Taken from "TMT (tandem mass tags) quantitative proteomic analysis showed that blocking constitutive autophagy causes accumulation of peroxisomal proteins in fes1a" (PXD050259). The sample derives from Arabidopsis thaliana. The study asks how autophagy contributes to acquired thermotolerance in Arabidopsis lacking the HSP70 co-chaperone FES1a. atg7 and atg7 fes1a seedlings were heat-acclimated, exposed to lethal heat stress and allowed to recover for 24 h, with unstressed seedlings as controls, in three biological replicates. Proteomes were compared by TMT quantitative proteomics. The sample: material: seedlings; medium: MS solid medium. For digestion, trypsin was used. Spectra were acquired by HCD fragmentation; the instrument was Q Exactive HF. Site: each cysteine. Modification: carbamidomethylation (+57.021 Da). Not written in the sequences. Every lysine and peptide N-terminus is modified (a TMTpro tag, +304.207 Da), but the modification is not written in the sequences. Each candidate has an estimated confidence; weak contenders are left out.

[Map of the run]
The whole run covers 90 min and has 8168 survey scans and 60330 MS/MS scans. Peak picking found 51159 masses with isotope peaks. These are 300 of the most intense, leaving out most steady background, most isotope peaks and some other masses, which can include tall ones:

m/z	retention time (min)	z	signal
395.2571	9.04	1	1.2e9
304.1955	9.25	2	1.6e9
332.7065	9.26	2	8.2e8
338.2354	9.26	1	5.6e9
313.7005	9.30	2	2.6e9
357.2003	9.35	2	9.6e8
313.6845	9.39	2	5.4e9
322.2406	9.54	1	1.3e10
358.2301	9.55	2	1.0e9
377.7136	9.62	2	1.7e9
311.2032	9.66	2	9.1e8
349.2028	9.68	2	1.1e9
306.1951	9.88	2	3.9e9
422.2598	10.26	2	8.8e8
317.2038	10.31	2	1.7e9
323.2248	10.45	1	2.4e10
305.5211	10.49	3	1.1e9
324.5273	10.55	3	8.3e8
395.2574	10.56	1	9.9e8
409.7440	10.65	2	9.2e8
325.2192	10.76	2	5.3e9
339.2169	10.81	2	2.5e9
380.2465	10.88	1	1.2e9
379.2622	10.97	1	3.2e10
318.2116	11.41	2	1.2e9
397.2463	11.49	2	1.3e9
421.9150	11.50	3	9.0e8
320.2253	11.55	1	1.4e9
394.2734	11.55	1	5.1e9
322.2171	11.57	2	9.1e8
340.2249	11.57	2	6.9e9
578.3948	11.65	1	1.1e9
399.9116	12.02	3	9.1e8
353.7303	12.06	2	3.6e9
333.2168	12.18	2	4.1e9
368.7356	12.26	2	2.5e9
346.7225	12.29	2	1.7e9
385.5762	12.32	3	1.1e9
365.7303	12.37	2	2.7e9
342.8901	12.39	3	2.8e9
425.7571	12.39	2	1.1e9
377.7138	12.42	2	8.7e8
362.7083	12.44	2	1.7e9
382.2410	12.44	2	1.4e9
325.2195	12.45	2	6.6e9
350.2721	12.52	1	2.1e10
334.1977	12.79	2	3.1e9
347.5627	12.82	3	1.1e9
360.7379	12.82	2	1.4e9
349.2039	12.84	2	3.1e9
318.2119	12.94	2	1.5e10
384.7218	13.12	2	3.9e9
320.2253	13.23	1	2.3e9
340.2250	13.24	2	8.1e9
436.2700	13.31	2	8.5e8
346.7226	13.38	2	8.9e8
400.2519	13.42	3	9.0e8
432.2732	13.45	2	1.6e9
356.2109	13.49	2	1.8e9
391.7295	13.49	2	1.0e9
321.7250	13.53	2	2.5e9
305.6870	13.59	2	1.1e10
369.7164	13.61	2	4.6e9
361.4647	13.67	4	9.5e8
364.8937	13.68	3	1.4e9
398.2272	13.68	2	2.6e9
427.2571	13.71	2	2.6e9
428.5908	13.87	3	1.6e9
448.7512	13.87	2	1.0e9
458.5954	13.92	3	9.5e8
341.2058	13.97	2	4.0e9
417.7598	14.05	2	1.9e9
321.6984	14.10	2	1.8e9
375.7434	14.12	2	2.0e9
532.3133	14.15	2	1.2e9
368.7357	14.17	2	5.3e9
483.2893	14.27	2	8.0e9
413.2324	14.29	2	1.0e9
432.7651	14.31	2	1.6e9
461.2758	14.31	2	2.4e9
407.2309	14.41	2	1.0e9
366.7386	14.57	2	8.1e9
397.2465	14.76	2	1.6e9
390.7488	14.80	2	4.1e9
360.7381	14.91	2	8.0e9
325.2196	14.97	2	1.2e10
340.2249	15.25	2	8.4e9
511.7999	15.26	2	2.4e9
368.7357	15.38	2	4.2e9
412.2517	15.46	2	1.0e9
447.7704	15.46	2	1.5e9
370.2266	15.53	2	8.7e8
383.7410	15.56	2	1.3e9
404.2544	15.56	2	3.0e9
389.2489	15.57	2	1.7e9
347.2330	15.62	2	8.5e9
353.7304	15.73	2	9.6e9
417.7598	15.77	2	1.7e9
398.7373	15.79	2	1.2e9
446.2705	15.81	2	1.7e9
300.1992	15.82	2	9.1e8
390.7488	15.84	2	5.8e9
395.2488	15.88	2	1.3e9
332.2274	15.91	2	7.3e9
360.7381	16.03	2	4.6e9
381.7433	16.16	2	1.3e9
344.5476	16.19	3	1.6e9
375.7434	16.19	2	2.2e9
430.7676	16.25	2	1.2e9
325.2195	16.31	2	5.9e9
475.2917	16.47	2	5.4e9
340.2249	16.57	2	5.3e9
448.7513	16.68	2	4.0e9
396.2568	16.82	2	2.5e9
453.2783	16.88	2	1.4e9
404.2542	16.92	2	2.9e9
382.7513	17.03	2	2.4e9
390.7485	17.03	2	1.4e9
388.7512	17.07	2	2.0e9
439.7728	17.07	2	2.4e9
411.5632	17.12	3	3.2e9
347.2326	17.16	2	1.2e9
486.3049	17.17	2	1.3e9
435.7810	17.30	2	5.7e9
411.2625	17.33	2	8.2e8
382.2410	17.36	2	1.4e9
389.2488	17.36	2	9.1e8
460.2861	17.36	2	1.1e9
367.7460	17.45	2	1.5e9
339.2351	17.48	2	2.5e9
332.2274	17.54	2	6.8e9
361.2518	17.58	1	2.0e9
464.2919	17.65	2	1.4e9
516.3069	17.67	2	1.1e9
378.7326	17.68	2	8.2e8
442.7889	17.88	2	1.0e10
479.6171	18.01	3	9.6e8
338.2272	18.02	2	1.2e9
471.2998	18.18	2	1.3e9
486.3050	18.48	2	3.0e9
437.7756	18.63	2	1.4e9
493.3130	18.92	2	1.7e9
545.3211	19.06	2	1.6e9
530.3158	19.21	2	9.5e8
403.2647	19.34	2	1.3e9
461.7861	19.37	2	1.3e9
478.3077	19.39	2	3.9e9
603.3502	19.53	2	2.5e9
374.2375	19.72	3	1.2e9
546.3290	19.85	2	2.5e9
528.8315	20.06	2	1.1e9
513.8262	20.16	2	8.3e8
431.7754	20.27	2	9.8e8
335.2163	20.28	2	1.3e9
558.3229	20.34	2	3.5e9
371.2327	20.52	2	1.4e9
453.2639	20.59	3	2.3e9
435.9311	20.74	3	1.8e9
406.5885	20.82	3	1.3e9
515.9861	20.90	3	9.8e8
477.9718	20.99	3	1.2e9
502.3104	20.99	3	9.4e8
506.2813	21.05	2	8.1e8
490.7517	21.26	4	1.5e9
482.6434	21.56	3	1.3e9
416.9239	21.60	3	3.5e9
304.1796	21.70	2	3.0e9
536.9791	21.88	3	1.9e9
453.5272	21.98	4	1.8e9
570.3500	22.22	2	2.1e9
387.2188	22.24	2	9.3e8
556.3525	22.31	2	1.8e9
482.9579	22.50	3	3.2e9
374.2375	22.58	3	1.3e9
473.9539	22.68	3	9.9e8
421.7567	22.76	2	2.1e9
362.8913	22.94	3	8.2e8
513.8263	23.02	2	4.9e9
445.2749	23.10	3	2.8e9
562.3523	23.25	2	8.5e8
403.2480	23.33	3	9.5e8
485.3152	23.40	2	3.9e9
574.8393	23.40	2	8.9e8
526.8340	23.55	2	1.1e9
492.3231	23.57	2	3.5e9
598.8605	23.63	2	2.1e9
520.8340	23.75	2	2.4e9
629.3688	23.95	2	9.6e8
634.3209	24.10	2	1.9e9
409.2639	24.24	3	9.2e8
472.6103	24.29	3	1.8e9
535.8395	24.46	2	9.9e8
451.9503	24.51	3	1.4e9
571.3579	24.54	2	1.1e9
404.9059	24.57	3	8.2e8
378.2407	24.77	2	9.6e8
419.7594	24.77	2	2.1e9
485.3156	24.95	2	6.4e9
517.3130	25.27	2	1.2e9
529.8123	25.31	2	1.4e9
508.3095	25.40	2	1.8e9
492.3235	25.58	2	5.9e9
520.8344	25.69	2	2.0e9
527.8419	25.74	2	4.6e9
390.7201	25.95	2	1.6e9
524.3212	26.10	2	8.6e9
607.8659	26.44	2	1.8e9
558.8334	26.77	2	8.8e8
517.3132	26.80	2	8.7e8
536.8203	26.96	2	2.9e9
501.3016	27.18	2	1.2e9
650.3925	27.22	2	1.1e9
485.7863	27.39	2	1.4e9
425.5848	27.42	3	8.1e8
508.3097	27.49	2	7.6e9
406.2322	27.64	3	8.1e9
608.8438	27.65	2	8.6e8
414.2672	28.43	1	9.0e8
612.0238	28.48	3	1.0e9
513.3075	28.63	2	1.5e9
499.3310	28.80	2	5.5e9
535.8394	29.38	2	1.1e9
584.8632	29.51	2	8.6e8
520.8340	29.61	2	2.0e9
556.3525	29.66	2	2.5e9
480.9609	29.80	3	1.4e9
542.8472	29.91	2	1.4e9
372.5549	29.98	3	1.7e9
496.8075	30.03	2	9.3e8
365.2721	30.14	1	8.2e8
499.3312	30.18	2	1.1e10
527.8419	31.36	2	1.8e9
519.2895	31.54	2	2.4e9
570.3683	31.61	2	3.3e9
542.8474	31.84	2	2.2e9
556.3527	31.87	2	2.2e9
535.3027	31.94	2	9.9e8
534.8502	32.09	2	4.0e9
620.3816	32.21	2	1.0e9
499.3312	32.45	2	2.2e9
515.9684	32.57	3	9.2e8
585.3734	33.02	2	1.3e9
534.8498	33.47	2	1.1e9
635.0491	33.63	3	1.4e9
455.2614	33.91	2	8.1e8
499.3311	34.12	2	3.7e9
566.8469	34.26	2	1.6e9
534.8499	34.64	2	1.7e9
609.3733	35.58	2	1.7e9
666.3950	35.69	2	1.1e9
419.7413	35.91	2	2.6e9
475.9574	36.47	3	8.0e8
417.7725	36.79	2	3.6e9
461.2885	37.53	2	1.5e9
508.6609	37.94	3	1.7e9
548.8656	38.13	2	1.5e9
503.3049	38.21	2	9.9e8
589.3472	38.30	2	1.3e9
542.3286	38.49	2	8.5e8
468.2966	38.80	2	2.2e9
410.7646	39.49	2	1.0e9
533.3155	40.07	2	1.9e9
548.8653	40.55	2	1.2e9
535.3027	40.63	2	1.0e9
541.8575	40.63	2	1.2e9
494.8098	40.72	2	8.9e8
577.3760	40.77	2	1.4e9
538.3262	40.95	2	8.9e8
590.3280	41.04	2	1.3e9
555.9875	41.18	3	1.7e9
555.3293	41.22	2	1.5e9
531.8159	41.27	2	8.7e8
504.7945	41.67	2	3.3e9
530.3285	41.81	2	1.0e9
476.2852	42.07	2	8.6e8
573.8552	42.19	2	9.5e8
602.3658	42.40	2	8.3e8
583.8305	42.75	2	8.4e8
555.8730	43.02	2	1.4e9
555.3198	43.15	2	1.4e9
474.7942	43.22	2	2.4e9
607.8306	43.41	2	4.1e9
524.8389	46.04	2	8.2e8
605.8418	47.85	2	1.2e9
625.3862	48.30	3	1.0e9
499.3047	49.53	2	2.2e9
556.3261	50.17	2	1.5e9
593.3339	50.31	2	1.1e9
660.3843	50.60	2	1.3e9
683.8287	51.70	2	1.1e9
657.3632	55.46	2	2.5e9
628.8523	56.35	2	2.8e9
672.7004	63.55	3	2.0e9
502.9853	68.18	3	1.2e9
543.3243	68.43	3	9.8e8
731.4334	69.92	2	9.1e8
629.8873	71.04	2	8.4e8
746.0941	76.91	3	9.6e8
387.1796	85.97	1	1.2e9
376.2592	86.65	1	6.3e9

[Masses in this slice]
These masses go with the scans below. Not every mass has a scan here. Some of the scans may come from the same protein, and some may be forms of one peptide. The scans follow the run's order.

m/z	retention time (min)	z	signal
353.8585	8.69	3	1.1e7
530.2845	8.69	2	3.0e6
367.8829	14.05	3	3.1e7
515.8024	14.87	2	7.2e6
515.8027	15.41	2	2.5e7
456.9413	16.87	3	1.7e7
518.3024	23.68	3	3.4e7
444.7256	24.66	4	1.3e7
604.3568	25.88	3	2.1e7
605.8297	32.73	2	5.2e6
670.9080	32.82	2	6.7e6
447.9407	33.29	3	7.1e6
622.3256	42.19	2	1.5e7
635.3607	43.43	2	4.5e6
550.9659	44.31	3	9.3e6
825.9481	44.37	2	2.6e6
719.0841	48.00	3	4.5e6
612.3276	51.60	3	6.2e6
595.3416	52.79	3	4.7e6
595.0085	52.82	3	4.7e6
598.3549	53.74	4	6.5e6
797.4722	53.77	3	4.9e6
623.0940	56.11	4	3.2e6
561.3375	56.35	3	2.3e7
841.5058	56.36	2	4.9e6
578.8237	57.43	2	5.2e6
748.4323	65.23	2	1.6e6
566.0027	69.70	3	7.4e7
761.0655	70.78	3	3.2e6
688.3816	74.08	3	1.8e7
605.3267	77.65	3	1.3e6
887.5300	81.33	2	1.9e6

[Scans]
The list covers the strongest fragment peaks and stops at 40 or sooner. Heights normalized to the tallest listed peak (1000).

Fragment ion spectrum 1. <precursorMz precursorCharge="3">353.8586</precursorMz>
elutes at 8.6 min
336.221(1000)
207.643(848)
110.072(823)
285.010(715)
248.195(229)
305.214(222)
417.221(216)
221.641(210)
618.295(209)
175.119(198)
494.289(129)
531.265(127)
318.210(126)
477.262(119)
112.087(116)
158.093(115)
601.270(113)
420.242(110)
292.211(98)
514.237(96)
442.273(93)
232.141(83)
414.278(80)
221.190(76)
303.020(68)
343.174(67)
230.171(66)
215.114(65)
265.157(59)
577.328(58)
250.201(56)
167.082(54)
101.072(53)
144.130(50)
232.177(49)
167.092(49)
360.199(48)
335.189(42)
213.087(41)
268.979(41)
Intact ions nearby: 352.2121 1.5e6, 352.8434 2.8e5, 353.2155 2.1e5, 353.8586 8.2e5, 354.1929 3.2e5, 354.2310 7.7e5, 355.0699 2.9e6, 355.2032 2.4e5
Peaks accounted for: [(175.119, "y_1 +R"), (232.141, "y_2 +G"), (360.199, "y_3 +Q"), (417.221, "y_4 +G"), (531.265, "y_5 +N"), (618.295, "y_6 +S"), (442.273, "b_1 +H"), (221.641, "b_1++"), (265.157, "b_2++ +S"), (158.093, "y_1-NH3"), (215.114, "y_2-NH3"), (343.174, "y_3-NH3"), (514.237, "y_5-NH3"), (601.270, "y_6-NH3"), (414.278, "a_1"), (101.072, "Q immonium"), (110.072, "H immonium"), (112.087, "R-NH3 immonium"), (305.214, "whole tag")]
Proposed peptides:
- HSNGQGR (firm)

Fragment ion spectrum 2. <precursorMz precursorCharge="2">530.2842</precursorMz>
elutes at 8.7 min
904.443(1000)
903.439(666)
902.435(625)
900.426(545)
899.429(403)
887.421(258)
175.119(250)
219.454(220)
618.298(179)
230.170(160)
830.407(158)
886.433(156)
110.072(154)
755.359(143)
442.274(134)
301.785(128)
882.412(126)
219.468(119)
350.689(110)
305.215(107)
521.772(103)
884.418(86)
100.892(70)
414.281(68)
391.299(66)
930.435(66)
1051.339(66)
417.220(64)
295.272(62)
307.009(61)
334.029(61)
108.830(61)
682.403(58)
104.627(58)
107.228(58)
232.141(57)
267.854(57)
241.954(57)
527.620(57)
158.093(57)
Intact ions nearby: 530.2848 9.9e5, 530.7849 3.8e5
The same neutral mass as scan 1, in a different charge state and at about the same time. Recurring here: scan 1's b_1, y_1, y_2, y_4 and y_6.
Peaks accounted for: [(175.119, "y_1 +R"), (232.141, "y_2 +G"), (417.220, "y_4 +GQ"), (618.298, "y_6 +SN"), (442.274, "b_1 +H"), (350.689, "b_4++ +SNG"), (158.093, "y_1-NH3"), (414.281, "a_1"), (521.772, "precursor-NH3++"), (110.072, "H immonium"), (305.215, "whole tag")]
Proposed peptides:
- HSNGQGR (good)

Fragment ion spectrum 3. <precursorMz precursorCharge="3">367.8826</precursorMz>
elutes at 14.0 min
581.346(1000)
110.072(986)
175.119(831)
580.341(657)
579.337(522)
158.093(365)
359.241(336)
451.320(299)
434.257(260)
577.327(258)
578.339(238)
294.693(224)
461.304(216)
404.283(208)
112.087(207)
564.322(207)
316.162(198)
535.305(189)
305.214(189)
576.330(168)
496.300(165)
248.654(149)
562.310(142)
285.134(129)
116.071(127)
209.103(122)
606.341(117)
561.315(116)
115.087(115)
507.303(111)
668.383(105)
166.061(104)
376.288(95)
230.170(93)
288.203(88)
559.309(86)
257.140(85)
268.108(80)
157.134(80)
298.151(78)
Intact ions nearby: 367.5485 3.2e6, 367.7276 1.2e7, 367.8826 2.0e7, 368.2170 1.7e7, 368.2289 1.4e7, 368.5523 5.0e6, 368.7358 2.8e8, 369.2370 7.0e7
Peaks accounted for: [(175.119, "y_1 +R"), (288.203, "y_2 +I"), (359.241, "y_3 +A"), (496.300, "y_4 +H"), (248.654, "y_4++"), (668.383, "y_6 +TA"), (434.257, "b_1 +E"), (535.305, "b_2 +T"), (606.341, "b_3 +A"), (158.093, "y_1-NH3"), (209.103, "int(AH)"), (110.072, "H immonium"), (112.087, "R-NH3 immonium"), (305.214, "whole tag")]
Proposed peptides:
- ETAHAIR (firm)

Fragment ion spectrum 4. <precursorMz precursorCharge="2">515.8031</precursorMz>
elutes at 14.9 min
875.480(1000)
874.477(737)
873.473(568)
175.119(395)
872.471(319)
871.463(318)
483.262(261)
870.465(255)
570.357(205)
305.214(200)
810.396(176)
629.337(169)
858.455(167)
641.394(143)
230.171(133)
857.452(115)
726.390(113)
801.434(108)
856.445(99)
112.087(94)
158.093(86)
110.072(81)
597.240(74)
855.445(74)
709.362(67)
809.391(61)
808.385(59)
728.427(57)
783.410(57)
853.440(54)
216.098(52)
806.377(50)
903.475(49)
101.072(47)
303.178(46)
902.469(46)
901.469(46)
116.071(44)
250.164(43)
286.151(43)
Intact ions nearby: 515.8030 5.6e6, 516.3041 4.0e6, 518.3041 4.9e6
Peaks accounted for: [(175.119, "y_1 +R"), (303.178, "y_2 +Q"), (629.337, "y_6"), (570.357, "b_3 +PPA"), (641.394, "b_4 +A"), (728.427, "b_5 +S"), (158.093, "y_1-NH3"), (286.151, "y_2-NH3"), (101.072, "Q immonium"), (112.087, "R-NH3 immonium"), (305.214, "whole tag")]
Proposed peptides:
- PPAASQR (firm)

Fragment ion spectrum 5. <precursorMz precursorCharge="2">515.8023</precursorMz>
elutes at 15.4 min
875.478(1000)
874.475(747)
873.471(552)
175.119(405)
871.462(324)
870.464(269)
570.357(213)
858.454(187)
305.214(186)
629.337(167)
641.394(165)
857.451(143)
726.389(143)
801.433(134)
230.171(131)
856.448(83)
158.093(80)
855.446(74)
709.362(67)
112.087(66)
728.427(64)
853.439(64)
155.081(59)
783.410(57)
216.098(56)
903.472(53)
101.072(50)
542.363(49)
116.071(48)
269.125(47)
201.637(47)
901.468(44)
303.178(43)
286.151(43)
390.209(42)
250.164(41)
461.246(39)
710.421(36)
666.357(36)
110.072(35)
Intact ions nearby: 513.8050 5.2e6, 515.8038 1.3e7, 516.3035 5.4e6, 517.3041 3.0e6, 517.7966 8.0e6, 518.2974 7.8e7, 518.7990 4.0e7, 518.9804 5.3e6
The same precursor as scan 4. Shared peaks include scan 4's b_3, b_4, b_5, y_1, y_2 and y_6.
Peaks accounted for: [(175.119, "y_1 +R"), (303.178, "y_2 +Q"), (390.209, "y_3 +S"), (461.246, "y_4 +A"), (629.337, "y_6 +PA"), (570.357, "b_3 +PPA"), (641.394, "b_4 +A"), (728.427, "b_5 +S"), (158.093, "y_1-NH3"), (286.151, "y_2-NH3"), (710.421, "b_5-H2O"), (542.363, "a_3"), (101.072, "Q immonium"), (112.087, "R-NH3 immonium"), (305.214, "whole tag")]
Proposed peptides:
- PPAASQR (firm)

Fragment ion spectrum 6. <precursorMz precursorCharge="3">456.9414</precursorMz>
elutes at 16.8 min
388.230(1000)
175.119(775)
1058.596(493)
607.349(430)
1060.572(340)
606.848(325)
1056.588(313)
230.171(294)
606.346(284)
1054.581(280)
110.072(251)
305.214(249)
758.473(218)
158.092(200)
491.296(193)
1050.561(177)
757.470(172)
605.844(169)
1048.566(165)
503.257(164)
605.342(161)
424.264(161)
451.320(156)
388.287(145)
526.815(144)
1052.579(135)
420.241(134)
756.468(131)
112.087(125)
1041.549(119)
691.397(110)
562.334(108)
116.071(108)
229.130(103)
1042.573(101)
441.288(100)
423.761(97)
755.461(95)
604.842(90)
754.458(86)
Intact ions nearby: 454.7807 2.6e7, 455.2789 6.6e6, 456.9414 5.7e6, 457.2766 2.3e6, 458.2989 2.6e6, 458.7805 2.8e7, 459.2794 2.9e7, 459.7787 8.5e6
Peaks accounted for: [(175.119, "y_1 +R"), (388.230, "y_4 +AAA"), (503.257, "y_5 +D"), (491.296, "b_3++ +KED"), (526.815, "b_4++ +A"), (562.334, "b_5++ +A"), (158.092, "y_1-NH3"), (229.130, "y_2-NH3"), (112.087, "R-NH3 immonium"), (305.214, "whole tag")]
Proposed peptides:
- KEDAAAR (firm)

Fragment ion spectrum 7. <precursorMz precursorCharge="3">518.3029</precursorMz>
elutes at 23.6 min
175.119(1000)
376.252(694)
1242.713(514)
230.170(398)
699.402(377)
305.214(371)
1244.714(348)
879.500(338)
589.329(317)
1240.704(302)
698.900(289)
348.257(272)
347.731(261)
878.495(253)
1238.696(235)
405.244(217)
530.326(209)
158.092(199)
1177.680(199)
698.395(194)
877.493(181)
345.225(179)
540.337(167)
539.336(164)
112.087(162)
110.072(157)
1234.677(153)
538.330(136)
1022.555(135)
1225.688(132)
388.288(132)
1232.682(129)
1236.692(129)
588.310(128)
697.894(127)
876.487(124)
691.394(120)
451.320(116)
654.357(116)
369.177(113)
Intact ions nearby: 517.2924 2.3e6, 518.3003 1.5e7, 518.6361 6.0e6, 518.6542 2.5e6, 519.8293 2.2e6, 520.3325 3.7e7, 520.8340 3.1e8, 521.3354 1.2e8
Peaks accounted for: [(175.119, "y_1 +R"), (347.731, "y_3++ +SK"), (405.244, "y_4++ +D"), (589.329, "y_8++"), (376.252, "b_1 +A"), (530.326, "b_3 +PG"), (158.092, "y_1-NH3"), (348.257, "a_1"), (369.177, "int(PGVD)"), (112.087, "R-NH3 immonium"), (305.214, "whole tag")]
Proposed peptides:
- APGVDDSKR (firm)

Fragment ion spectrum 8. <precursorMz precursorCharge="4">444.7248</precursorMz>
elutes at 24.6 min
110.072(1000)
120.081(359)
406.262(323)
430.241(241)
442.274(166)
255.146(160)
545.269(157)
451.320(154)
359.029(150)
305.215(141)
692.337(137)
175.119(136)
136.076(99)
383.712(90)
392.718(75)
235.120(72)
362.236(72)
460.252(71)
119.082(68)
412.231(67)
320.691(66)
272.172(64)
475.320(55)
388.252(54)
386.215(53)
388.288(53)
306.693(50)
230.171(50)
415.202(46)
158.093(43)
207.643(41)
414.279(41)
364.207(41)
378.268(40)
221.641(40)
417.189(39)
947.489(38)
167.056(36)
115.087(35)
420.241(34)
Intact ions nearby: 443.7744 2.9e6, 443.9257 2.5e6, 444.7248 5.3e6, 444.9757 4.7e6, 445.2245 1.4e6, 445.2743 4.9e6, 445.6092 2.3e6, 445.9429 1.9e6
Peaks accounted for: [(175.119, "y_1 +R"), (272.172, "y_2 +P"), (430.241, "y_4 +GT"), (545.269, "y_5 +D"), (692.337, "y_6 +F"), (415.202, "y_7++ +H"), (406.262, "b_1 +T"), (320.691, "b_3++ +PH"), (364.207, "b_4++ +S"), (392.718, "b_5++ +G"), (947.489, "b_6 +Y"), (158.093, "y_1-NH3"), (255.146, "y_2-NH3"), (412.231, "y_4-H2O"), (383.712, "b_5-H2O++"), (378.268, "a_1"), (475.320, "a_2"), (235.120, "int(PH)"), (110.072, "H immonium"), (120.081, "F immonium"), (136.076, "Y immonium"), (305.215, "whole tag")]
Proposed peptides:
- TPHSGYHFDGTPR (firm)

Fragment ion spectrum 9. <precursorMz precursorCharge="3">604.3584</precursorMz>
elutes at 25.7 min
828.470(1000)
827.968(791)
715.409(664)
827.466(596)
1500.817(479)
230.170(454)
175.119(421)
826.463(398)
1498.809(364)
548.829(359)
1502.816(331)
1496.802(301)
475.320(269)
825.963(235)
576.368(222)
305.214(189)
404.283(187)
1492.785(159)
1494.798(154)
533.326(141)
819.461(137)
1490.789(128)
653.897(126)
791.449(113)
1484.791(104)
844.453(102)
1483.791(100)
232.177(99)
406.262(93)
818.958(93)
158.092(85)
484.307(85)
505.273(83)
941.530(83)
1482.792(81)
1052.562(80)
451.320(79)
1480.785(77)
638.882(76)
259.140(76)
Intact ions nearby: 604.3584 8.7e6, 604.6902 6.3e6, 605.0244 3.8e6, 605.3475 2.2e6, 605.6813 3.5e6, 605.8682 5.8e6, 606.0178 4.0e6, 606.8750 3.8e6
Peaks accounted for: [(175.119, "y_1 +R"), (505.273, "y_4 +TQT"), (715.409, "y_6 +PI"), (844.453, "y_7 +E"), (638.882, "y_8++ +K"), (406.262, "b_1 +T"), (484.307, "b_3++ +EK"), (548.829, "b_4++ +E"), (653.897, "b_6++ +PI"), (158.092, "y_1-NH3"), (259.140, "y_2-NH3"), (305.214, "whole tag")]
Proposed peptides:
- TEKEPITQTR (firm)

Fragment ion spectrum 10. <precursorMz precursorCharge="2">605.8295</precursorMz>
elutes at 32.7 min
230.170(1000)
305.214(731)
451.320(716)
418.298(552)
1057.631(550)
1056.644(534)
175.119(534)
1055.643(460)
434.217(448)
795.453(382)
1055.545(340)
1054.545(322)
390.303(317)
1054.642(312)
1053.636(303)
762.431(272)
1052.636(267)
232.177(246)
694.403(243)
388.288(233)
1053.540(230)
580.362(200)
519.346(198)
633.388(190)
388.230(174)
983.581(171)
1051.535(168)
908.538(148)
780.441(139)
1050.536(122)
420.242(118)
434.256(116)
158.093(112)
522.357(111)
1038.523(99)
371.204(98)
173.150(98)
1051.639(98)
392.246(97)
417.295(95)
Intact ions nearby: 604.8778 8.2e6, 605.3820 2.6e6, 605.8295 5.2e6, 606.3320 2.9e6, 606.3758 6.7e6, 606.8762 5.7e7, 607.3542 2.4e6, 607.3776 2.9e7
Peaks accounted for: [(175.119, "y_1 +R"), (388.230, "y_3 +NV"), (158.093, "y_1-NH3"), (371.204, "y_3-NH3"), (305.214, "whole tag")]
Proposed peptides:
- FNAGENVR (fair)
- LM(+15.99)EENVR (speculative)

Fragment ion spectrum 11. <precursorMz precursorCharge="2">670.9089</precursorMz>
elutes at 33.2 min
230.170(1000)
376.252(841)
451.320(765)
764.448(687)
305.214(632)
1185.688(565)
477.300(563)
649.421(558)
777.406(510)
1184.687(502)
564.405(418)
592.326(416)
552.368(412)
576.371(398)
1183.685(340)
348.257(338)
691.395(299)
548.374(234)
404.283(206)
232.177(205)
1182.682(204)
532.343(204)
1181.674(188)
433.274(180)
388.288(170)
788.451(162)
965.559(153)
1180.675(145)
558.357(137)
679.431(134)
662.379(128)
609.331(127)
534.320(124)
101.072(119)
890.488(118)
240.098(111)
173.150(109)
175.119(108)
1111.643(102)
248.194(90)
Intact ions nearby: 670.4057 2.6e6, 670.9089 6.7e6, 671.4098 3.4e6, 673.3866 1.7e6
Peaks accounted for: [(451.320, "y_1 +K"), (564.405, "y_2 +L"), (679.431, "y_3 +D"), (965.559, "y_6 +GTQ"), (376.252, "b_1 +A"), (433.274, "b_2 +G"), (534.320, "b_3 +T"), (662.379, "b_4 +Q"), (777.406, "b_5 +D"), (890.488, "b_6 +L"), (348.257, "a_1"), (101.072, "Q immonium"), (305.214, "whole tag")]
Proposed peptides:
- AGTQDLK (firm)

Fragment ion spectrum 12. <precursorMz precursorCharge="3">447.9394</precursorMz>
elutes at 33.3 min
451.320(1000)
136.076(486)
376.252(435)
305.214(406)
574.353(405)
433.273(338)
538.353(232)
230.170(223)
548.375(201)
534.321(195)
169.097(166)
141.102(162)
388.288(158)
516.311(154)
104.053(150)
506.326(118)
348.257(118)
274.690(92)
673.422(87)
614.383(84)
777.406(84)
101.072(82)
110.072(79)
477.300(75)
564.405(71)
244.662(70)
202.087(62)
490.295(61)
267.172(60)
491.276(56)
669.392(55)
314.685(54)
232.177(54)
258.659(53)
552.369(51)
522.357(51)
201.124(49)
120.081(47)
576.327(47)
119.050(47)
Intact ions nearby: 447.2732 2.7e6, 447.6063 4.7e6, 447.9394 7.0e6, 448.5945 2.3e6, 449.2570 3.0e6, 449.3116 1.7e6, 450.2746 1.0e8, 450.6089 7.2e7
Peaks accounted for: [(451.320, "y_1 +K"), (564.405, "y_2 +L"), (376.252, "b_1 +A"), (433.273, "b_2 +G"), (534.321, "b_3 +T"), (777.406, "b_5 +QD"), (516.311, "b_3-H2O"), (348.257, "a_1"), (506.326, "a_3"), (101.072, "Q immonium"), (305.214, "whole tag")]
Proposed peptides:
- AGTQDLK with an M+1 precursor (firm)

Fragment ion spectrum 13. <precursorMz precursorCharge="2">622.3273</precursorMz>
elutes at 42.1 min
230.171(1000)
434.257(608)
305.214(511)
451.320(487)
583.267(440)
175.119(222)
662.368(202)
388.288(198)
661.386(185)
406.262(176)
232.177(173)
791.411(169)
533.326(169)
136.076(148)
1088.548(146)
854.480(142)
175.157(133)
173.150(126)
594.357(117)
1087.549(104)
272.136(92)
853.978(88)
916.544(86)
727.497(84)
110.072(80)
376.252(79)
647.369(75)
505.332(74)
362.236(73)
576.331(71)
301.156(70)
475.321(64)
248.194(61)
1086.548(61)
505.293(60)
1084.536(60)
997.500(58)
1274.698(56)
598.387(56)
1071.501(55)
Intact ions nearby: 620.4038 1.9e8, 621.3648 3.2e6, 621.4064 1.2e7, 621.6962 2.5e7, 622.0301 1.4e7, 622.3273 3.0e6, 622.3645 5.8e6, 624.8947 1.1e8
Peaks accounted for: [(175.119, "y_1 +R"), (583.267, "y_4 +YMN"), (376.252, "b_1 +A"), (475.321, "b_2 +V"), (661.386, "b_4 +AD"), (272.136, "y_2-NH3"), (136.076, "Y immonium"), (305.214, "whole tag")]
Proposed peptides:
- AVADYMNR (good)

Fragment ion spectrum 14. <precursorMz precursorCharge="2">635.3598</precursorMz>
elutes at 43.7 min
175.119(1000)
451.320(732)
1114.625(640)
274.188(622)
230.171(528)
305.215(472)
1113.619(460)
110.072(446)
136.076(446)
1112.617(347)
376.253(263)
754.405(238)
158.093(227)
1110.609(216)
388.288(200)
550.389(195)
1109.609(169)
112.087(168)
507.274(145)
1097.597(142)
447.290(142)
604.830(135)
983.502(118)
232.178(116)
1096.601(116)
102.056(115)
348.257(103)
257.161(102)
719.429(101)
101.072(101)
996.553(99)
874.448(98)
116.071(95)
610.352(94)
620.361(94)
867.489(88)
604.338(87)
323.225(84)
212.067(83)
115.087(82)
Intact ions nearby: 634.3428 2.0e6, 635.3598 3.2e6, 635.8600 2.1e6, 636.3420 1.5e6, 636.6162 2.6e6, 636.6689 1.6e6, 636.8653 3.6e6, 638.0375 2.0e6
Peaks accounted for: [(175.119, "y_1 +R"), (274.188, "y_2 +V"), (376.253, "b_1 +A"), (447.290, "b_2 +A"), (610.352, "b_3 +Y"), (754.405, "b_5 +SG"), (867.489, "b_6 +L"), (158.093, "y_1-NH3"), (257.161, "y_2-NH3"), (348.257, "a_1"), (102.056, "E immonium"), (112.087, "R-NH3 immonium"), (136.076, "Y immonium"), (305.215, "whole tag")]
Proposed peptides:
- AAYSGLEVR (firm)

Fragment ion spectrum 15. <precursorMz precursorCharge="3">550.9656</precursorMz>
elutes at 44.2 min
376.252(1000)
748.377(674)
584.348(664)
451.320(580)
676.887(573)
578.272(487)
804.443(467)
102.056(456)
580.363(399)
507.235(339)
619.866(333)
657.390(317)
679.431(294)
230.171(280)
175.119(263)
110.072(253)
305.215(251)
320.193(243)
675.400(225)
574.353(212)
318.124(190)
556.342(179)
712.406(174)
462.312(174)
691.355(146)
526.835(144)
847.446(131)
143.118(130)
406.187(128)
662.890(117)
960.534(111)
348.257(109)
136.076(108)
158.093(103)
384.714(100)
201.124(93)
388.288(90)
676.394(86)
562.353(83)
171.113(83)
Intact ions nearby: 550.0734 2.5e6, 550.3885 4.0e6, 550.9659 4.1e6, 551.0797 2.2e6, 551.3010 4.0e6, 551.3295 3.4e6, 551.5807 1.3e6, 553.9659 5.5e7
Peaks accounted for: [(175.119, "y_1 +R"), (406.187, "y_3 +AC"), (507.235, "y_4 +T"), (578.272, "y_5 +A"), (691.355, "y_6 +L"), (748.377, "y_7 +G"), (847.446, "y_8 +V"), (376.252, "b_1 +A"), (574.353, "b_3 +PT"), (675.400, "b_4 +T"), (804.443, "b_5 +E"), (960.534, "b_7 +VG"), (158.093, "y_1-NH3"), (318.124, "y_2-NH3"), (556.342, "b_3-H2O"), (657.390, "b_4-H2O"), (348.257, "a_1"), (143.118, "int(GL-CO)"), (171.113, "int(GL)"), (102.056, "E immonium"), (305.215, "whole tag")]
Proposed peptides:
- APTTEVGLATACR (firm)

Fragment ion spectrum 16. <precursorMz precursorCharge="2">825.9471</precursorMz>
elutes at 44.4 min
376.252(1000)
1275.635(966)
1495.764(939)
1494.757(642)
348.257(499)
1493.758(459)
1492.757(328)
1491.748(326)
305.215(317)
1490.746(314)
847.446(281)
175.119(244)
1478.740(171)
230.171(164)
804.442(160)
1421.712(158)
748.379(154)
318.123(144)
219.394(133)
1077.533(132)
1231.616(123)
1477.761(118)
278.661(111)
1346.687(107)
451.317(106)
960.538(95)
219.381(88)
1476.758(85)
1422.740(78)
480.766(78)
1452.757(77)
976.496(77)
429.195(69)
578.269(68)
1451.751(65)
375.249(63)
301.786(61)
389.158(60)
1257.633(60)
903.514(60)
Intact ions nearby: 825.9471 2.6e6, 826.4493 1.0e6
The same neutral mass as scan 15, at another charge and at about the same time. Recurring here: scan 15's b_1, b_5, b_7, y_1, y_5, y_7 and y_8.
Peaks accounted for: [(175.119, "y_1 +R"), (578.269, "y_5"), (748.379, "y_7 +GL"), (847.446, "y_8 +V"), (976.496, "y_9 +E"), (1077.533, "y_10 +T"), (1275.635, "y_12 +PT"), (376.252, "b_1 +A"), (804.442, "b_5"), (903.514, "b_6 +V"), (960.538, "b_7 +G"), (1476.758, "b_12"), (318.123, "y_2-NH3"), (389.158, "y_3-NH3"), (1257.633, "y_12-H2O"), (348.257, "a_1"), (429.195, "int(PTTE)"), (305.215, "whole tag"), (1477.761, "b_12 isotope")]
Proposed peptides:
- APTTEVGLATACR (firm)

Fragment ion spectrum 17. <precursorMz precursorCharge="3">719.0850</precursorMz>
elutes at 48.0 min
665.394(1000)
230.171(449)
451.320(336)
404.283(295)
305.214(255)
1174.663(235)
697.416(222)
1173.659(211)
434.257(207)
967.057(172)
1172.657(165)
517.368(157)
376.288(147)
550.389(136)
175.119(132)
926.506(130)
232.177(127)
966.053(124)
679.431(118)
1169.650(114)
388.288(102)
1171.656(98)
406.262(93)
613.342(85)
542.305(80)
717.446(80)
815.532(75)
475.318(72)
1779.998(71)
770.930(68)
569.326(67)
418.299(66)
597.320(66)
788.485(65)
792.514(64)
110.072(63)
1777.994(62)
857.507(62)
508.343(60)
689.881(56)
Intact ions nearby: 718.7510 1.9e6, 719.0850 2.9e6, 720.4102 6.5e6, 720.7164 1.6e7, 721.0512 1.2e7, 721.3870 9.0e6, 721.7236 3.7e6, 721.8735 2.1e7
Peaks accounted for: [(451.320, "y_1 +K"), (550.389, "y_2 +V"), (679.431, "y_3 +E"), (792.514, "y_4 +I"), (434.257, "b_1 +E"), (597.320, "b_2 +Y"), (406.262, "a_1"), (569.326, "a_2"), (697.416, "precursor-CH4SO+++"), (305.214, "whole tag")]
Proposed peptides:
- EYGKM(+15.99)EIEVK with an M+1 precursor (firm)

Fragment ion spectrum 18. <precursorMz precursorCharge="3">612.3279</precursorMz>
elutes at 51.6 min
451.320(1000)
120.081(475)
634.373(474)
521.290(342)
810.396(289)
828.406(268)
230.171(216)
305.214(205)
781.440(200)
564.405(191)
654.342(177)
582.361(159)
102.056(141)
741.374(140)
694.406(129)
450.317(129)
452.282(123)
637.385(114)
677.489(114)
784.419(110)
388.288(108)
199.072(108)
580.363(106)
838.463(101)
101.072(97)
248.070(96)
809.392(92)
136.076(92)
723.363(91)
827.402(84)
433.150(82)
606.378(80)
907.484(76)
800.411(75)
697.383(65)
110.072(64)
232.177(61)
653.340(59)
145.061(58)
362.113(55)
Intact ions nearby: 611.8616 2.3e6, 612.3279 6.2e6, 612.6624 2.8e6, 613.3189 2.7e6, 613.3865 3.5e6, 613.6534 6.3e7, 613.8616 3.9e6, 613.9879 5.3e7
Peaks accounted for: [(451.320, "y_1 +K"), (580.363, "y_2 +E"), (637.385, "y_3 +G"), (694.406, "y_4 +G"), (521.290, "b_2 +SE"), (634.373, "b_3 +I"), (781.440, "b_4 +F"), (838.463, "b_5 +G"), (907.484, "b_6-H2O"), (606.378, "a_3"), (145.061, "int(GS)"), (102.056, "E immonium"), (120.081, "F immonium"), (305.214, "whole tag")]
Proposed peptides:
- SEIFGSESGGEK (firm)

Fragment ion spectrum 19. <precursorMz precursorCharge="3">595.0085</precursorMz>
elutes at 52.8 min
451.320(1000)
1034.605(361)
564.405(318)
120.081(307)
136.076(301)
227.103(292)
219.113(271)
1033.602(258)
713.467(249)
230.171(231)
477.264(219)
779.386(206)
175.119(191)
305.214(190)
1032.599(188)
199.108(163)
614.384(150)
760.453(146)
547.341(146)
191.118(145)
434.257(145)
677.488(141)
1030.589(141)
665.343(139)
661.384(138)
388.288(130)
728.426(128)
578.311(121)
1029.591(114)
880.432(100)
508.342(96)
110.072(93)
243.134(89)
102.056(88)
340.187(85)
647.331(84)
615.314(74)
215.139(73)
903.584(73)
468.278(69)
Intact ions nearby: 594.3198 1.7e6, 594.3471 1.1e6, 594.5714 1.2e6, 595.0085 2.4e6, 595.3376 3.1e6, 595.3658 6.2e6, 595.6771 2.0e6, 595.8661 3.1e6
Peaks accounted for: [(451.320, "y_1 +K"), (564.405, "y_2 +L"), (677.488, "y_3 +L"), (903.584, "y_5 +PE"), (477.264, "b_2 +GD"), (578.311, "b_3 +T"), (665.343, "b_4 +S"), (779.386, "b_5 +N"), (880.432, "b_6 +T"), (647.331, "b_4-H2O"), (340.187, "int(PEL)"), (102.056, "E immonium"), (305.214, "whole tag")]
Proposed peptides:
- GDTSNTPELLK (firm)

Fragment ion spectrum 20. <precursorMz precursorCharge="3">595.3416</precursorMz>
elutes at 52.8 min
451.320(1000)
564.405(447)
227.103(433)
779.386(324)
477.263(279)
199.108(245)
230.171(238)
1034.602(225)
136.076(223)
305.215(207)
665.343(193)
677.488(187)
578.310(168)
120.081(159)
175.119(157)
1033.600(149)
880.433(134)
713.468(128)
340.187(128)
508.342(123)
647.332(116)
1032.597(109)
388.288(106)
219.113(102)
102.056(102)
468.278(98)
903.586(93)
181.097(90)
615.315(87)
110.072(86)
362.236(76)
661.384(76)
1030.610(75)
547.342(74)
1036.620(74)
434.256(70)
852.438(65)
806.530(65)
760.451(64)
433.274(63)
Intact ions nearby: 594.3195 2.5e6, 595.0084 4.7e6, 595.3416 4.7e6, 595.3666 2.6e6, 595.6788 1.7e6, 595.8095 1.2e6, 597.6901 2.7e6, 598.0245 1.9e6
Peaks accounted for: [(451.320, "y_1 +K"), (564.405, "y_2 +L"), (677.488, "y_3 +L"), (806.530, "y_4 +E"), (903.586, "y_5 +P"), (362.236, "b_1 +G"), (477.263, "b_2 +D"), (578.310, "b_3 +T"), (665.343, "b_4 +S"), (779.386, "b_5 +N"), (880.433, "b_6 +T"), (647.332, "b_4-H2O"), (852.438, "a_6"), (181.097, "int(TP-H2O)"), (199.108, "int(TP)"), (227.103, "int(PE)"), (340.187, "int(PEL)"), (102.056, "E immonium"), (305.215, "whole tag")]
Proposed peptides:
- GDTSNTPELLK with an M+1 precursor (firm)

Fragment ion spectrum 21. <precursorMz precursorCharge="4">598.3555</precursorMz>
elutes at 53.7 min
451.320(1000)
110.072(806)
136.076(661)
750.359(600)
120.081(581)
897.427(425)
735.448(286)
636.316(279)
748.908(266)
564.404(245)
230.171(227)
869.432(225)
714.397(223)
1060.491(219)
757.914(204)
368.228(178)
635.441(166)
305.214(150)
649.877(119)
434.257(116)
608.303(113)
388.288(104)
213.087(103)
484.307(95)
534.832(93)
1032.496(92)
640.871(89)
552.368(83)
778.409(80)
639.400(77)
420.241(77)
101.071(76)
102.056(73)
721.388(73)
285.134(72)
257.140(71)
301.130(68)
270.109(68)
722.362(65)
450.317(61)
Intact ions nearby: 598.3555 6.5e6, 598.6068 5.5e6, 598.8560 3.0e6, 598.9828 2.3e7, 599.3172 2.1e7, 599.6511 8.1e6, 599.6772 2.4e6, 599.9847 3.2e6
Peaks accounted for: [(451.320, "y_1 +K"), (564.404, "y_2 +L"), (635.441, "y_3 +A"), (484.307, "b_3++ +KTE"), (534.832, "b_4++ +T"), (649.877, "b_6++ +ET"), (714.397, "b_7++ +E"), (757.914, "b_8++ +S"), (640.871, "b_6-H2O++"), (748.908, "b_8-H2O++"), (101.071, "Q immonium"), (102.056, "E immonium"), (305.214, "whole tag")]
Proposed peptides:
- KTETETESLQALK (firm)
Probable co-eluting peptide: ESDNFYHFK, 3+, precursor 598.98. Ions: b_3 636.316, y_3 735.448, b_4 750.359, b_5 897.427, b_6 1060.491

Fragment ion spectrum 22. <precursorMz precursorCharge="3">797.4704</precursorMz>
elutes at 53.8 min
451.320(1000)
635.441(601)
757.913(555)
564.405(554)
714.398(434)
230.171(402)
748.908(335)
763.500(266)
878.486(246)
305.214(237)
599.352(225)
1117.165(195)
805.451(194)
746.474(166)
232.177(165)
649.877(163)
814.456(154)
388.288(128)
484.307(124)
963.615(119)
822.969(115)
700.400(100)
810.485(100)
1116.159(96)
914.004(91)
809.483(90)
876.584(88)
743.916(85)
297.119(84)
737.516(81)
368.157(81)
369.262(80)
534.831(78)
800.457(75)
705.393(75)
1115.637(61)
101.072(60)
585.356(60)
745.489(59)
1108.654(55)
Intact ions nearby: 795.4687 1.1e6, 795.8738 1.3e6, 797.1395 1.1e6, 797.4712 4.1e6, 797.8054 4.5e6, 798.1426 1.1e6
The same neutral mass as scan 21, in a different charge state and at about the same time. Recurring here: that scan's b_3++, b_4++, b_6++, b_7++, b_8++, y_1, y_2 and y_3.
Peaks accounted for: [(451.320, "y_1 +K"), (564.405, "y_2 +L"), (635.441, "y_3 +A"), (763.500, "y_4 +Q"), (876.584, "y_5 +L"), (963.615, "y_6 +S"), (737.516, "b_1 +K"), (369.262, "b_1++"), (484.307, "b_3++ +TE"), (534.831, "b_4++ +T"), (599.352, "b_5++ +E"), (649.877, "b_6++ +T"), (714.398, "b_7++ +E"), (757.913, "b_8++ +S"), (814.456, "b_9++ +L"), (878.486, "b_10++ +Q"), (914.004, "b_11++ +A"), (745.489, "y_4-H2O"), (746.474, "y_4-NH3"), (705.393, "b_7-H2O++"), (748.908, "b_8-H2O++"), (805.451, "b_9-H2O++"), (101.072, "Q immonium"), (305.214, "whole tag")]
Proposed peptides:
- KTETETESLQALK (firm)

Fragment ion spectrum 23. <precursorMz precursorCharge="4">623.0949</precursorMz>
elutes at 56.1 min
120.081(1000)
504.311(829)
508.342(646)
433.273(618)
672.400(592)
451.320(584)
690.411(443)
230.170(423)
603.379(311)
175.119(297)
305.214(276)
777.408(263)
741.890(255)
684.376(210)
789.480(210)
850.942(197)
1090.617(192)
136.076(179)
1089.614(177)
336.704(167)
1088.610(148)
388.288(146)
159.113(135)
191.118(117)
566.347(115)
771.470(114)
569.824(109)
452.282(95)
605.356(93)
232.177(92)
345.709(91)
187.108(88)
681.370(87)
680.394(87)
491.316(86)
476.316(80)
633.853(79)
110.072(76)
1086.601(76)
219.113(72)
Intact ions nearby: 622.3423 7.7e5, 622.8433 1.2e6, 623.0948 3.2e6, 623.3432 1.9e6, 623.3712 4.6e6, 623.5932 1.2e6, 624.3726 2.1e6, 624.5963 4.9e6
Peaks accounted for: [(175.119, "y_1 +R"), (569.824, "y_7++"), (633.853, "y_8++ +Q"), (684.376, "y_9++ +T"), (741.890, "y_10++ +D"), (777.408, "y_11++ +A"), (850.942, "y_12++ +F"), (433.273, "b_1 +Q"), (504.311, "b_2 +A"), (603.379, "b_3 +V"), (690.411, "b_4 +S"), (789.480, "b_5 +V"), (672.400, "b_4-H2O"), (771.470, "b_5-H2O"), (476.316, "a_2"), (159.113, "int(VS-CO)"), (187.108, "int(VS)"), (191.118, "int(FA-CO)"), (219.113, "int(FA)"), (120.081, "F immonium"), (305.214, "whole tag")]
Proposed peptides:
- QAVSVFADTQSSEIKDR (firm)

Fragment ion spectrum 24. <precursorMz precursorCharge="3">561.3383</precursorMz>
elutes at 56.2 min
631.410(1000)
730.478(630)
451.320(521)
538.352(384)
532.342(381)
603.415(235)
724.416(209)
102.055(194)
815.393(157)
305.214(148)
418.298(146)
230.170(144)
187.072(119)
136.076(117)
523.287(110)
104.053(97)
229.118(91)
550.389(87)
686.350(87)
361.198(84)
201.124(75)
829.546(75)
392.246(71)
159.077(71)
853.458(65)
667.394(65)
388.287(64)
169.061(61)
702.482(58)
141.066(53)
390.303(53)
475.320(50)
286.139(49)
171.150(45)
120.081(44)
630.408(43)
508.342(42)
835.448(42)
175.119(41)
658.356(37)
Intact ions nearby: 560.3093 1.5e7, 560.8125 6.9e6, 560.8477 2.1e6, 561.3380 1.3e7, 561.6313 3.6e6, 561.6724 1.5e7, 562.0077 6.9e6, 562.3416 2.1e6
Peaks accounted for: [(451.320, "y_1 +K"), (538.352, "y_2 +S"), (667.394, "y_3 +E"), (724.416, "y_4 +G"), (853.458, "y_5 +E"), (418.298, "b_1 +L"), (475.320, "b_2 +G"), (532.342, "b_3 +G"), (631.410, "b_4 +V"), (730.478, "b_5 +V"), (829.546, "b_6 +V"), (835.448, "y_5-H2O"), (390.303, "a_1"), (603.415, "a_4"), (702.482, "a_5"), (159.077, "int(EG-CO)"), (169.061, "int(EG-H2O)"), (187.072, "int(EG)"), (201.124, "int(VE-CO)"), (229.118, "int(VE)"), (286.139, "int(VEG)"), (102.055, "E immonium"), (305.214, "whole tag")]
Proposed peptides:
- LGGVVVEGESK (firm)

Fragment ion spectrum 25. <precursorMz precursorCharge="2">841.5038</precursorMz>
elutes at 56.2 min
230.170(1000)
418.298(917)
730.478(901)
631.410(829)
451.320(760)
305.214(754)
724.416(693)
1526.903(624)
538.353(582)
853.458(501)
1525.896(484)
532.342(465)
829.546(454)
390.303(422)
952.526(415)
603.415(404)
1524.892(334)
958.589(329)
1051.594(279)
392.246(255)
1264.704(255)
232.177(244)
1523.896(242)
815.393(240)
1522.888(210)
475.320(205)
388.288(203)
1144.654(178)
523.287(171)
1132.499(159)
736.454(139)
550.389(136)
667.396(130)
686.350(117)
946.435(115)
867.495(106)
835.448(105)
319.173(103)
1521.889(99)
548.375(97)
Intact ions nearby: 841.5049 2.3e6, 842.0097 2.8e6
The same neutral mass as scan 24, at another charge and at about the same time. Recurring here: that scan's b_4, b_5, b_6, y_1, y_2, y_3, y_4 and y_5.
Peaks accounted for: [(451.320, "y_1 +K"), (538.353, "y_2 +S"), (667.396, "y_3 +E"), (724.416, "y_4 +G"), (853.458, "y_5 +E"), (952.526, "y_6 +V"), (1051.594, "y_7 +V"), (1264.704, "y_10 +GGV"), (418.298, "b_1 +L"), (475.320, "b_2 +G"), (532.342, "b_3 +G"), (631.410, "b_4 +V"), (730.478, "b_5 +V"), (829.546, "b_6 +V"), (958.589, "b_7 +E"), (1144.654, "b_9 +GE"), (835.448, "y_5-H2O"), (390.303, "a_1"), (603.415, "a_4"), (305.214, "whole tag")]
Proposed peptides:
- LGGVVVEGESK (firm)

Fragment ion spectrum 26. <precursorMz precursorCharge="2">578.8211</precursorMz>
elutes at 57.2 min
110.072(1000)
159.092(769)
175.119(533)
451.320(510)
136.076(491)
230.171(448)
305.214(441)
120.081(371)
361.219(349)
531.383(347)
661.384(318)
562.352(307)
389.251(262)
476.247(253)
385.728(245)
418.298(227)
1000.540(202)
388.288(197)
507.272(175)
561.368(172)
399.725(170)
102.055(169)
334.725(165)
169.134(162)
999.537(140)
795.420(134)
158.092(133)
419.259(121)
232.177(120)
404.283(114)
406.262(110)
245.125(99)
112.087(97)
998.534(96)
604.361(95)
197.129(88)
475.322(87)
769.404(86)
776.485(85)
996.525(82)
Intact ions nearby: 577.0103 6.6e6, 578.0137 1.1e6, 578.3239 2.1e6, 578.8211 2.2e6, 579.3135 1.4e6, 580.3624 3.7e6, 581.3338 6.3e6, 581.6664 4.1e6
Peaks accounted for: [(175.119, "y_1 +R"), (361.219, "y_3 +VS"), (476.247, "y_4 +D"), (795.420, "b_4"), (158.092, "y_1-NH3"), (245.125, "y_2-NH3"), (112.087, "R-NH3 immonium"), (120.081, "F immonium"), (305.214, "whole tag")]
Proposed peptides:
- FLDDVSR with an M+1 precursor (good)

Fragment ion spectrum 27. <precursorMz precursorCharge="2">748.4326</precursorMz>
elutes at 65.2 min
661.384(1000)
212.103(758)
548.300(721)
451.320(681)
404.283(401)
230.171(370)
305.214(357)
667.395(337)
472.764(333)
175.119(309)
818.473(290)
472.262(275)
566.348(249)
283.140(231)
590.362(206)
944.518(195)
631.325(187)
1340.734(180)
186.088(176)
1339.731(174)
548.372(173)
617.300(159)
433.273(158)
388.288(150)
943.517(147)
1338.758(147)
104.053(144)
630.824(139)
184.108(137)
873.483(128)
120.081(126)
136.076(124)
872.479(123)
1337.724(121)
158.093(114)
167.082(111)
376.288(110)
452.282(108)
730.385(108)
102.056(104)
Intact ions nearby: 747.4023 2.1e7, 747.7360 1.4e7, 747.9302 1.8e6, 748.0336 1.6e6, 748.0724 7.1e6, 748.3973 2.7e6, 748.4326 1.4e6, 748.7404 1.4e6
Peaks accounted for: [(175.119, "y_1 +R"), (944.518, "y_8"), (472.764, "y_8++"), (452.282, "b_1 +F"), (158.093, "y_1-NH3"), (102.056, "E immonium"), (120.081, "F immonium"), (305.214, "whole tag")]
Proposed peptides:
- FVTTPEVLER with an M+1 precursor (tentative)

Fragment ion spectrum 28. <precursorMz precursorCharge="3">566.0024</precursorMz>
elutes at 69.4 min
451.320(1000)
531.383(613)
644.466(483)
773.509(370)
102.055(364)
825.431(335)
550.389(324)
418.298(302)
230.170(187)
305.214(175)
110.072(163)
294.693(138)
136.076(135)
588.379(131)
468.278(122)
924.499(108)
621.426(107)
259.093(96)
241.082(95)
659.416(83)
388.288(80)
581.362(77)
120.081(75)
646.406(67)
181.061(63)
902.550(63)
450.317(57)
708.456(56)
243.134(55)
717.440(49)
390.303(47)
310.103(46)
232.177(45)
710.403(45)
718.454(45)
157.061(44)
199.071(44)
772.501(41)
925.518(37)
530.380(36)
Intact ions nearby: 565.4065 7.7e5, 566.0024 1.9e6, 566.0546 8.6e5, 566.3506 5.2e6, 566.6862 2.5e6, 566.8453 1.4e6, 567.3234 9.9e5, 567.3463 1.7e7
Peaks accounted for: [(451.320, "y_1 +K"), (588.379, "y_2 +H"), (294.693, "y_2++"), (659.416, "y_3 +A"), (772.501, "y_4 +I"), (468.278, "b_1 +Y"), (581.362, "b_2 +L"), (710.403, "b_3 +E"), (825.431, "b_4 +D"), (924.499, "b_5 +V"), (102.055, "E immonium"), (110.072, "H immonium"), (136.076, "Y immonium"), (305.214, "whole tag")]
Proposed peptides:
- YLEDVIAHK (firm)

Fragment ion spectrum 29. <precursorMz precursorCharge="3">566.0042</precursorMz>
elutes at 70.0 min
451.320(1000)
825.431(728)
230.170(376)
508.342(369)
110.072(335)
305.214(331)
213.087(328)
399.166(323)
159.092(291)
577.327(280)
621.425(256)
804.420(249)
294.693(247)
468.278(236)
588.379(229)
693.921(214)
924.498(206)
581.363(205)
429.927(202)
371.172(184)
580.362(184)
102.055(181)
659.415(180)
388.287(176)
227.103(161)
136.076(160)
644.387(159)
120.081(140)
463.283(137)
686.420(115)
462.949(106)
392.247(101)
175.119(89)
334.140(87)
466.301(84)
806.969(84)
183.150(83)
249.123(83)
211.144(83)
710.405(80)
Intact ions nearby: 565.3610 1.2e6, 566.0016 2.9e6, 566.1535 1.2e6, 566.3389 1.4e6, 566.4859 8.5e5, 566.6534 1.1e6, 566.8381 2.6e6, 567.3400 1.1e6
Same precursor as scan 28. Shared peaks include scan 28's b_2, b_3, b_4, b_5, y_1, y_2, y_2++ and y_3.
Peaks accounted for: [(451.320, "y_1 +K"), (588.379, "y_2 +H"), (294.693, "y_2++"), (659.415, "y_3 +A"), (468.278, "b_1 +Y"), (581.363, "b_2 +L"), (710.405, "b_3 +E"), (825.431, "b_4 +D"), (924.498, "b_5 +V"), (102.055, "E immonium"), (110.072, "H immonium"), (136.076, "Y immonium"), (305.214, "whole tag")]
Proposed peptides:
- YLEDVIAHK (firm)

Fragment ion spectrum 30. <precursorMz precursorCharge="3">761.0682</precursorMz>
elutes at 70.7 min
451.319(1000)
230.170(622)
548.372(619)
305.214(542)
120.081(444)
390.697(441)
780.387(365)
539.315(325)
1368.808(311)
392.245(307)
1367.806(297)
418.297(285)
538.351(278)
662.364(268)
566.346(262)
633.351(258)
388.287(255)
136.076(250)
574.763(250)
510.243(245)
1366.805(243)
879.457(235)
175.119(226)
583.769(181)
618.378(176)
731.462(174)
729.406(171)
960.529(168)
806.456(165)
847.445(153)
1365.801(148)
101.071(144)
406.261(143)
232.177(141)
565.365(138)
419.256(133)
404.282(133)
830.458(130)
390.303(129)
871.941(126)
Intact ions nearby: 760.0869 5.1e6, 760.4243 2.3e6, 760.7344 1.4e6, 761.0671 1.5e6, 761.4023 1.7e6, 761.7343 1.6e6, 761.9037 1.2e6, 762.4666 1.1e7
Peaks accounted for: [(175.119, "y_1 +R"), (392.245, "b_1 +S"), (539.315, "b_2 +F"), (120.081, "F immonium"), (305.214, "whole tag")]
Proposed peptides:
- SFPVTGFMDEEEKR with an M+1 precursor (speculative)

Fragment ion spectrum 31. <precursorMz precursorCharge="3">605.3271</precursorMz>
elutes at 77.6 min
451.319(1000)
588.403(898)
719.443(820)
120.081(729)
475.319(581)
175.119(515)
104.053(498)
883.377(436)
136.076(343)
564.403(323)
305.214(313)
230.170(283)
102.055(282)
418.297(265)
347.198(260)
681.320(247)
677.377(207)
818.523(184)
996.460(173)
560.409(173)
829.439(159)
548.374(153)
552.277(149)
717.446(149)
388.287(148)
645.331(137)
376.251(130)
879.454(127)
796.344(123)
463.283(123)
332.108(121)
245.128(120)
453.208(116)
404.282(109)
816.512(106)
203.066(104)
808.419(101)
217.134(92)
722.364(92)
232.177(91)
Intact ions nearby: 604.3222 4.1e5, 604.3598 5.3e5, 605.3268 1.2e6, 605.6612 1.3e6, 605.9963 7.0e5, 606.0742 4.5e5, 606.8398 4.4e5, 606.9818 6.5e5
Peaks accounted for: [(175.119, "y_1 +R"), (453.208, "y_3 +YD"), (552.277, "y_4 +V"), (681.320, "y_5 +E"), (796.344, "y_6 +D"), (883.377, "y_7 +S"), (996.460, "y_8 +I"), (418.297, "b_1 +L"), (475.319, "b_2 +G"), (588.403, "b_3 +I"), (719.443, "b_4 +M"), (560.409, "a_3"), (203.066, "int(SD)"), (332.108, "int(SDE)"), (102.055, "E immonium"), (104.053, "M immonium"), (136.076, "Y immonium"), (305.214, "whole tag")]
Proposed peptides:
- LGIMVISDEVYDR (firm)

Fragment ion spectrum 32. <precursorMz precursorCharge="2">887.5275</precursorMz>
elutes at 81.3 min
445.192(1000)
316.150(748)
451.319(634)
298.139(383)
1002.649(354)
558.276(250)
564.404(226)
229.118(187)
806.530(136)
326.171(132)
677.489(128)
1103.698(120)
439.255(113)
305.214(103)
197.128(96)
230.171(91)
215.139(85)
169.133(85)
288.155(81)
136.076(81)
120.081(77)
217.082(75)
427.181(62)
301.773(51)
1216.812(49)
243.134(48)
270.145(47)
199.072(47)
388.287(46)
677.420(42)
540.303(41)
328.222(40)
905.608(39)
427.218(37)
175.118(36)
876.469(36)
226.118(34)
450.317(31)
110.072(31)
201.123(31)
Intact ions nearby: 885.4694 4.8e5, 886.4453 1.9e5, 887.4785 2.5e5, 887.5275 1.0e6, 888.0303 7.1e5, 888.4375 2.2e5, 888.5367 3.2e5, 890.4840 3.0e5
Peaks accounted for: none
Proposed peptides: no reliable match

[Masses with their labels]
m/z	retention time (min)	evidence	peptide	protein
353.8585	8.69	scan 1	HSNGQGR	RPL17B (or a close relative)
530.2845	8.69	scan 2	HSNGQGR	RPL17B (or a close relative)
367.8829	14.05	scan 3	ETAHAIR	RPL17B (or a close relative)
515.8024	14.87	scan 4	PPAASQR	BETAA-AD
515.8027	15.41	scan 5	PPAASQR	BETAA-AD
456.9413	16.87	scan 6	KEDAAAR	SCAMP3
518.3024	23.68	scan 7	APGVDDSKR	BETAA-AD
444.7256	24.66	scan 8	TPHSGYHFDGTPR	VTE1
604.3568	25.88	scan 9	TEKEPITQTR	SUR1
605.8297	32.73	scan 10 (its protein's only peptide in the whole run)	FNAGENVR (uncertain)	CIP7, if the peptide is right (rests on one peptide)
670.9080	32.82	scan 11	AGTQDLK	SCAMP3
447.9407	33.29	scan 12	AGTQDLK with an M+1 precursor	SCAMP3
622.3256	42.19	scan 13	AVADYMNR	SUR1
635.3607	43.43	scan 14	AAYSGLEVR	SUR1
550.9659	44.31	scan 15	APTTEVGLATACR	VTE1
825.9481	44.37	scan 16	APTTEVGLATACR	VTE1
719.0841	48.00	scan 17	EYGKM(+15.99)EIEVK with an M+1 precursor	GMP synthase [glutamine-hydrolyzing] (Q9CAD1)
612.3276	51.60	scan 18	SEIFGSESGGEK	GMP synthase [glutamine-hydrolyzing] (Q9CAD1)
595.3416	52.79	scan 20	GDTSNTPELLK with an M+1 precursor	VTE1
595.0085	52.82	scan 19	GDTSNTPELLK	VTE1
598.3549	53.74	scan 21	KTETETESLQALK	SUR1
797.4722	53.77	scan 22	KTETETESLQALK	SUR1
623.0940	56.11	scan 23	QAVSVFADTQSSEIKDR	BETAA-AD
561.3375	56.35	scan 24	LGGVVVEGESK	GMP synthase [glutamine-hydrolyzing] (Q9CAD1)
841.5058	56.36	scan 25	LGGVVVEGESK	GMP synthase [glutamine-hydrolyzing] (Q9CAD1)
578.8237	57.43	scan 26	FLDDVSR with an M+1 precursor	GMP synthase [glutamine-hydrolyzing] (Q9CAD1)
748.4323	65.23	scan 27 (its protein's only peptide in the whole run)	FVTTPEVLER with an M+1 precursor (only a guess)	CIP7, if the peptide is right (rests on one peptide)
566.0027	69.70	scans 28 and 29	YLEDVIAHK	RPL17B (or a close relative)
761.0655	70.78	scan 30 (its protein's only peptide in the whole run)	SFPVTGFMDEEEKR with an M+1 precursor (only a guess)	T19F6.7, if the peptide is right (rests on one peptide)
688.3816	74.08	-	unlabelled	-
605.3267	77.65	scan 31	LGIMVISDEVYDR	SUR1
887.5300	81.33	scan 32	unlabelled	-

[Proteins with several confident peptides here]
- Scans 1, 2, 3, 28 and 29: 3 peptides of Large ribosomal subunit protein uL22y (RPL17B, P51413). These scans cover residues 31-37, 47-55 and 77-83 of its 175 residues. Each could also come from a close relative.
- Scans 4, 5, 7 and 23: 3 peptides of Beta-adaptin-like protein A (BETAA-AD, Q9LDK9). These scans cover residues 3-9, 37-45 and 566-582 of its 841 residues.
- Scans 6, 11 and 12: 2 peptides of Secretory carrier-associated membrane protein 3 (SCAMP3, Q9M5P2). These scans cover residues 56-62 and 85-91 of its 289 residues.
- Scans 8, 15, 16, 19 and 20: 3 peptides of Tocopherol cyclase, chloroplastic (VTE1, Q94FY7). These scans cover residues 77-89, 395-407 and 454-464 of its 488 residues.
- Scans 9, 13, 14, 21, 22 and 31: 5 peptides of S-alkyl-thiohydroximate lyase SUR1 (SUR1, Q9SIV0). These scans cover residues 17-26, 116-123, 172-180, 236-248 and 442-454 of its 462 residues.
- Scans 17, 18, 24, 25 and 26: 4 peptides of GMP synthase [glutamine-hydrolyzing] (At1g63660, Q9CAD1). These scans cover residues 101-121, 124-135 and 501-507 of its 534 residues.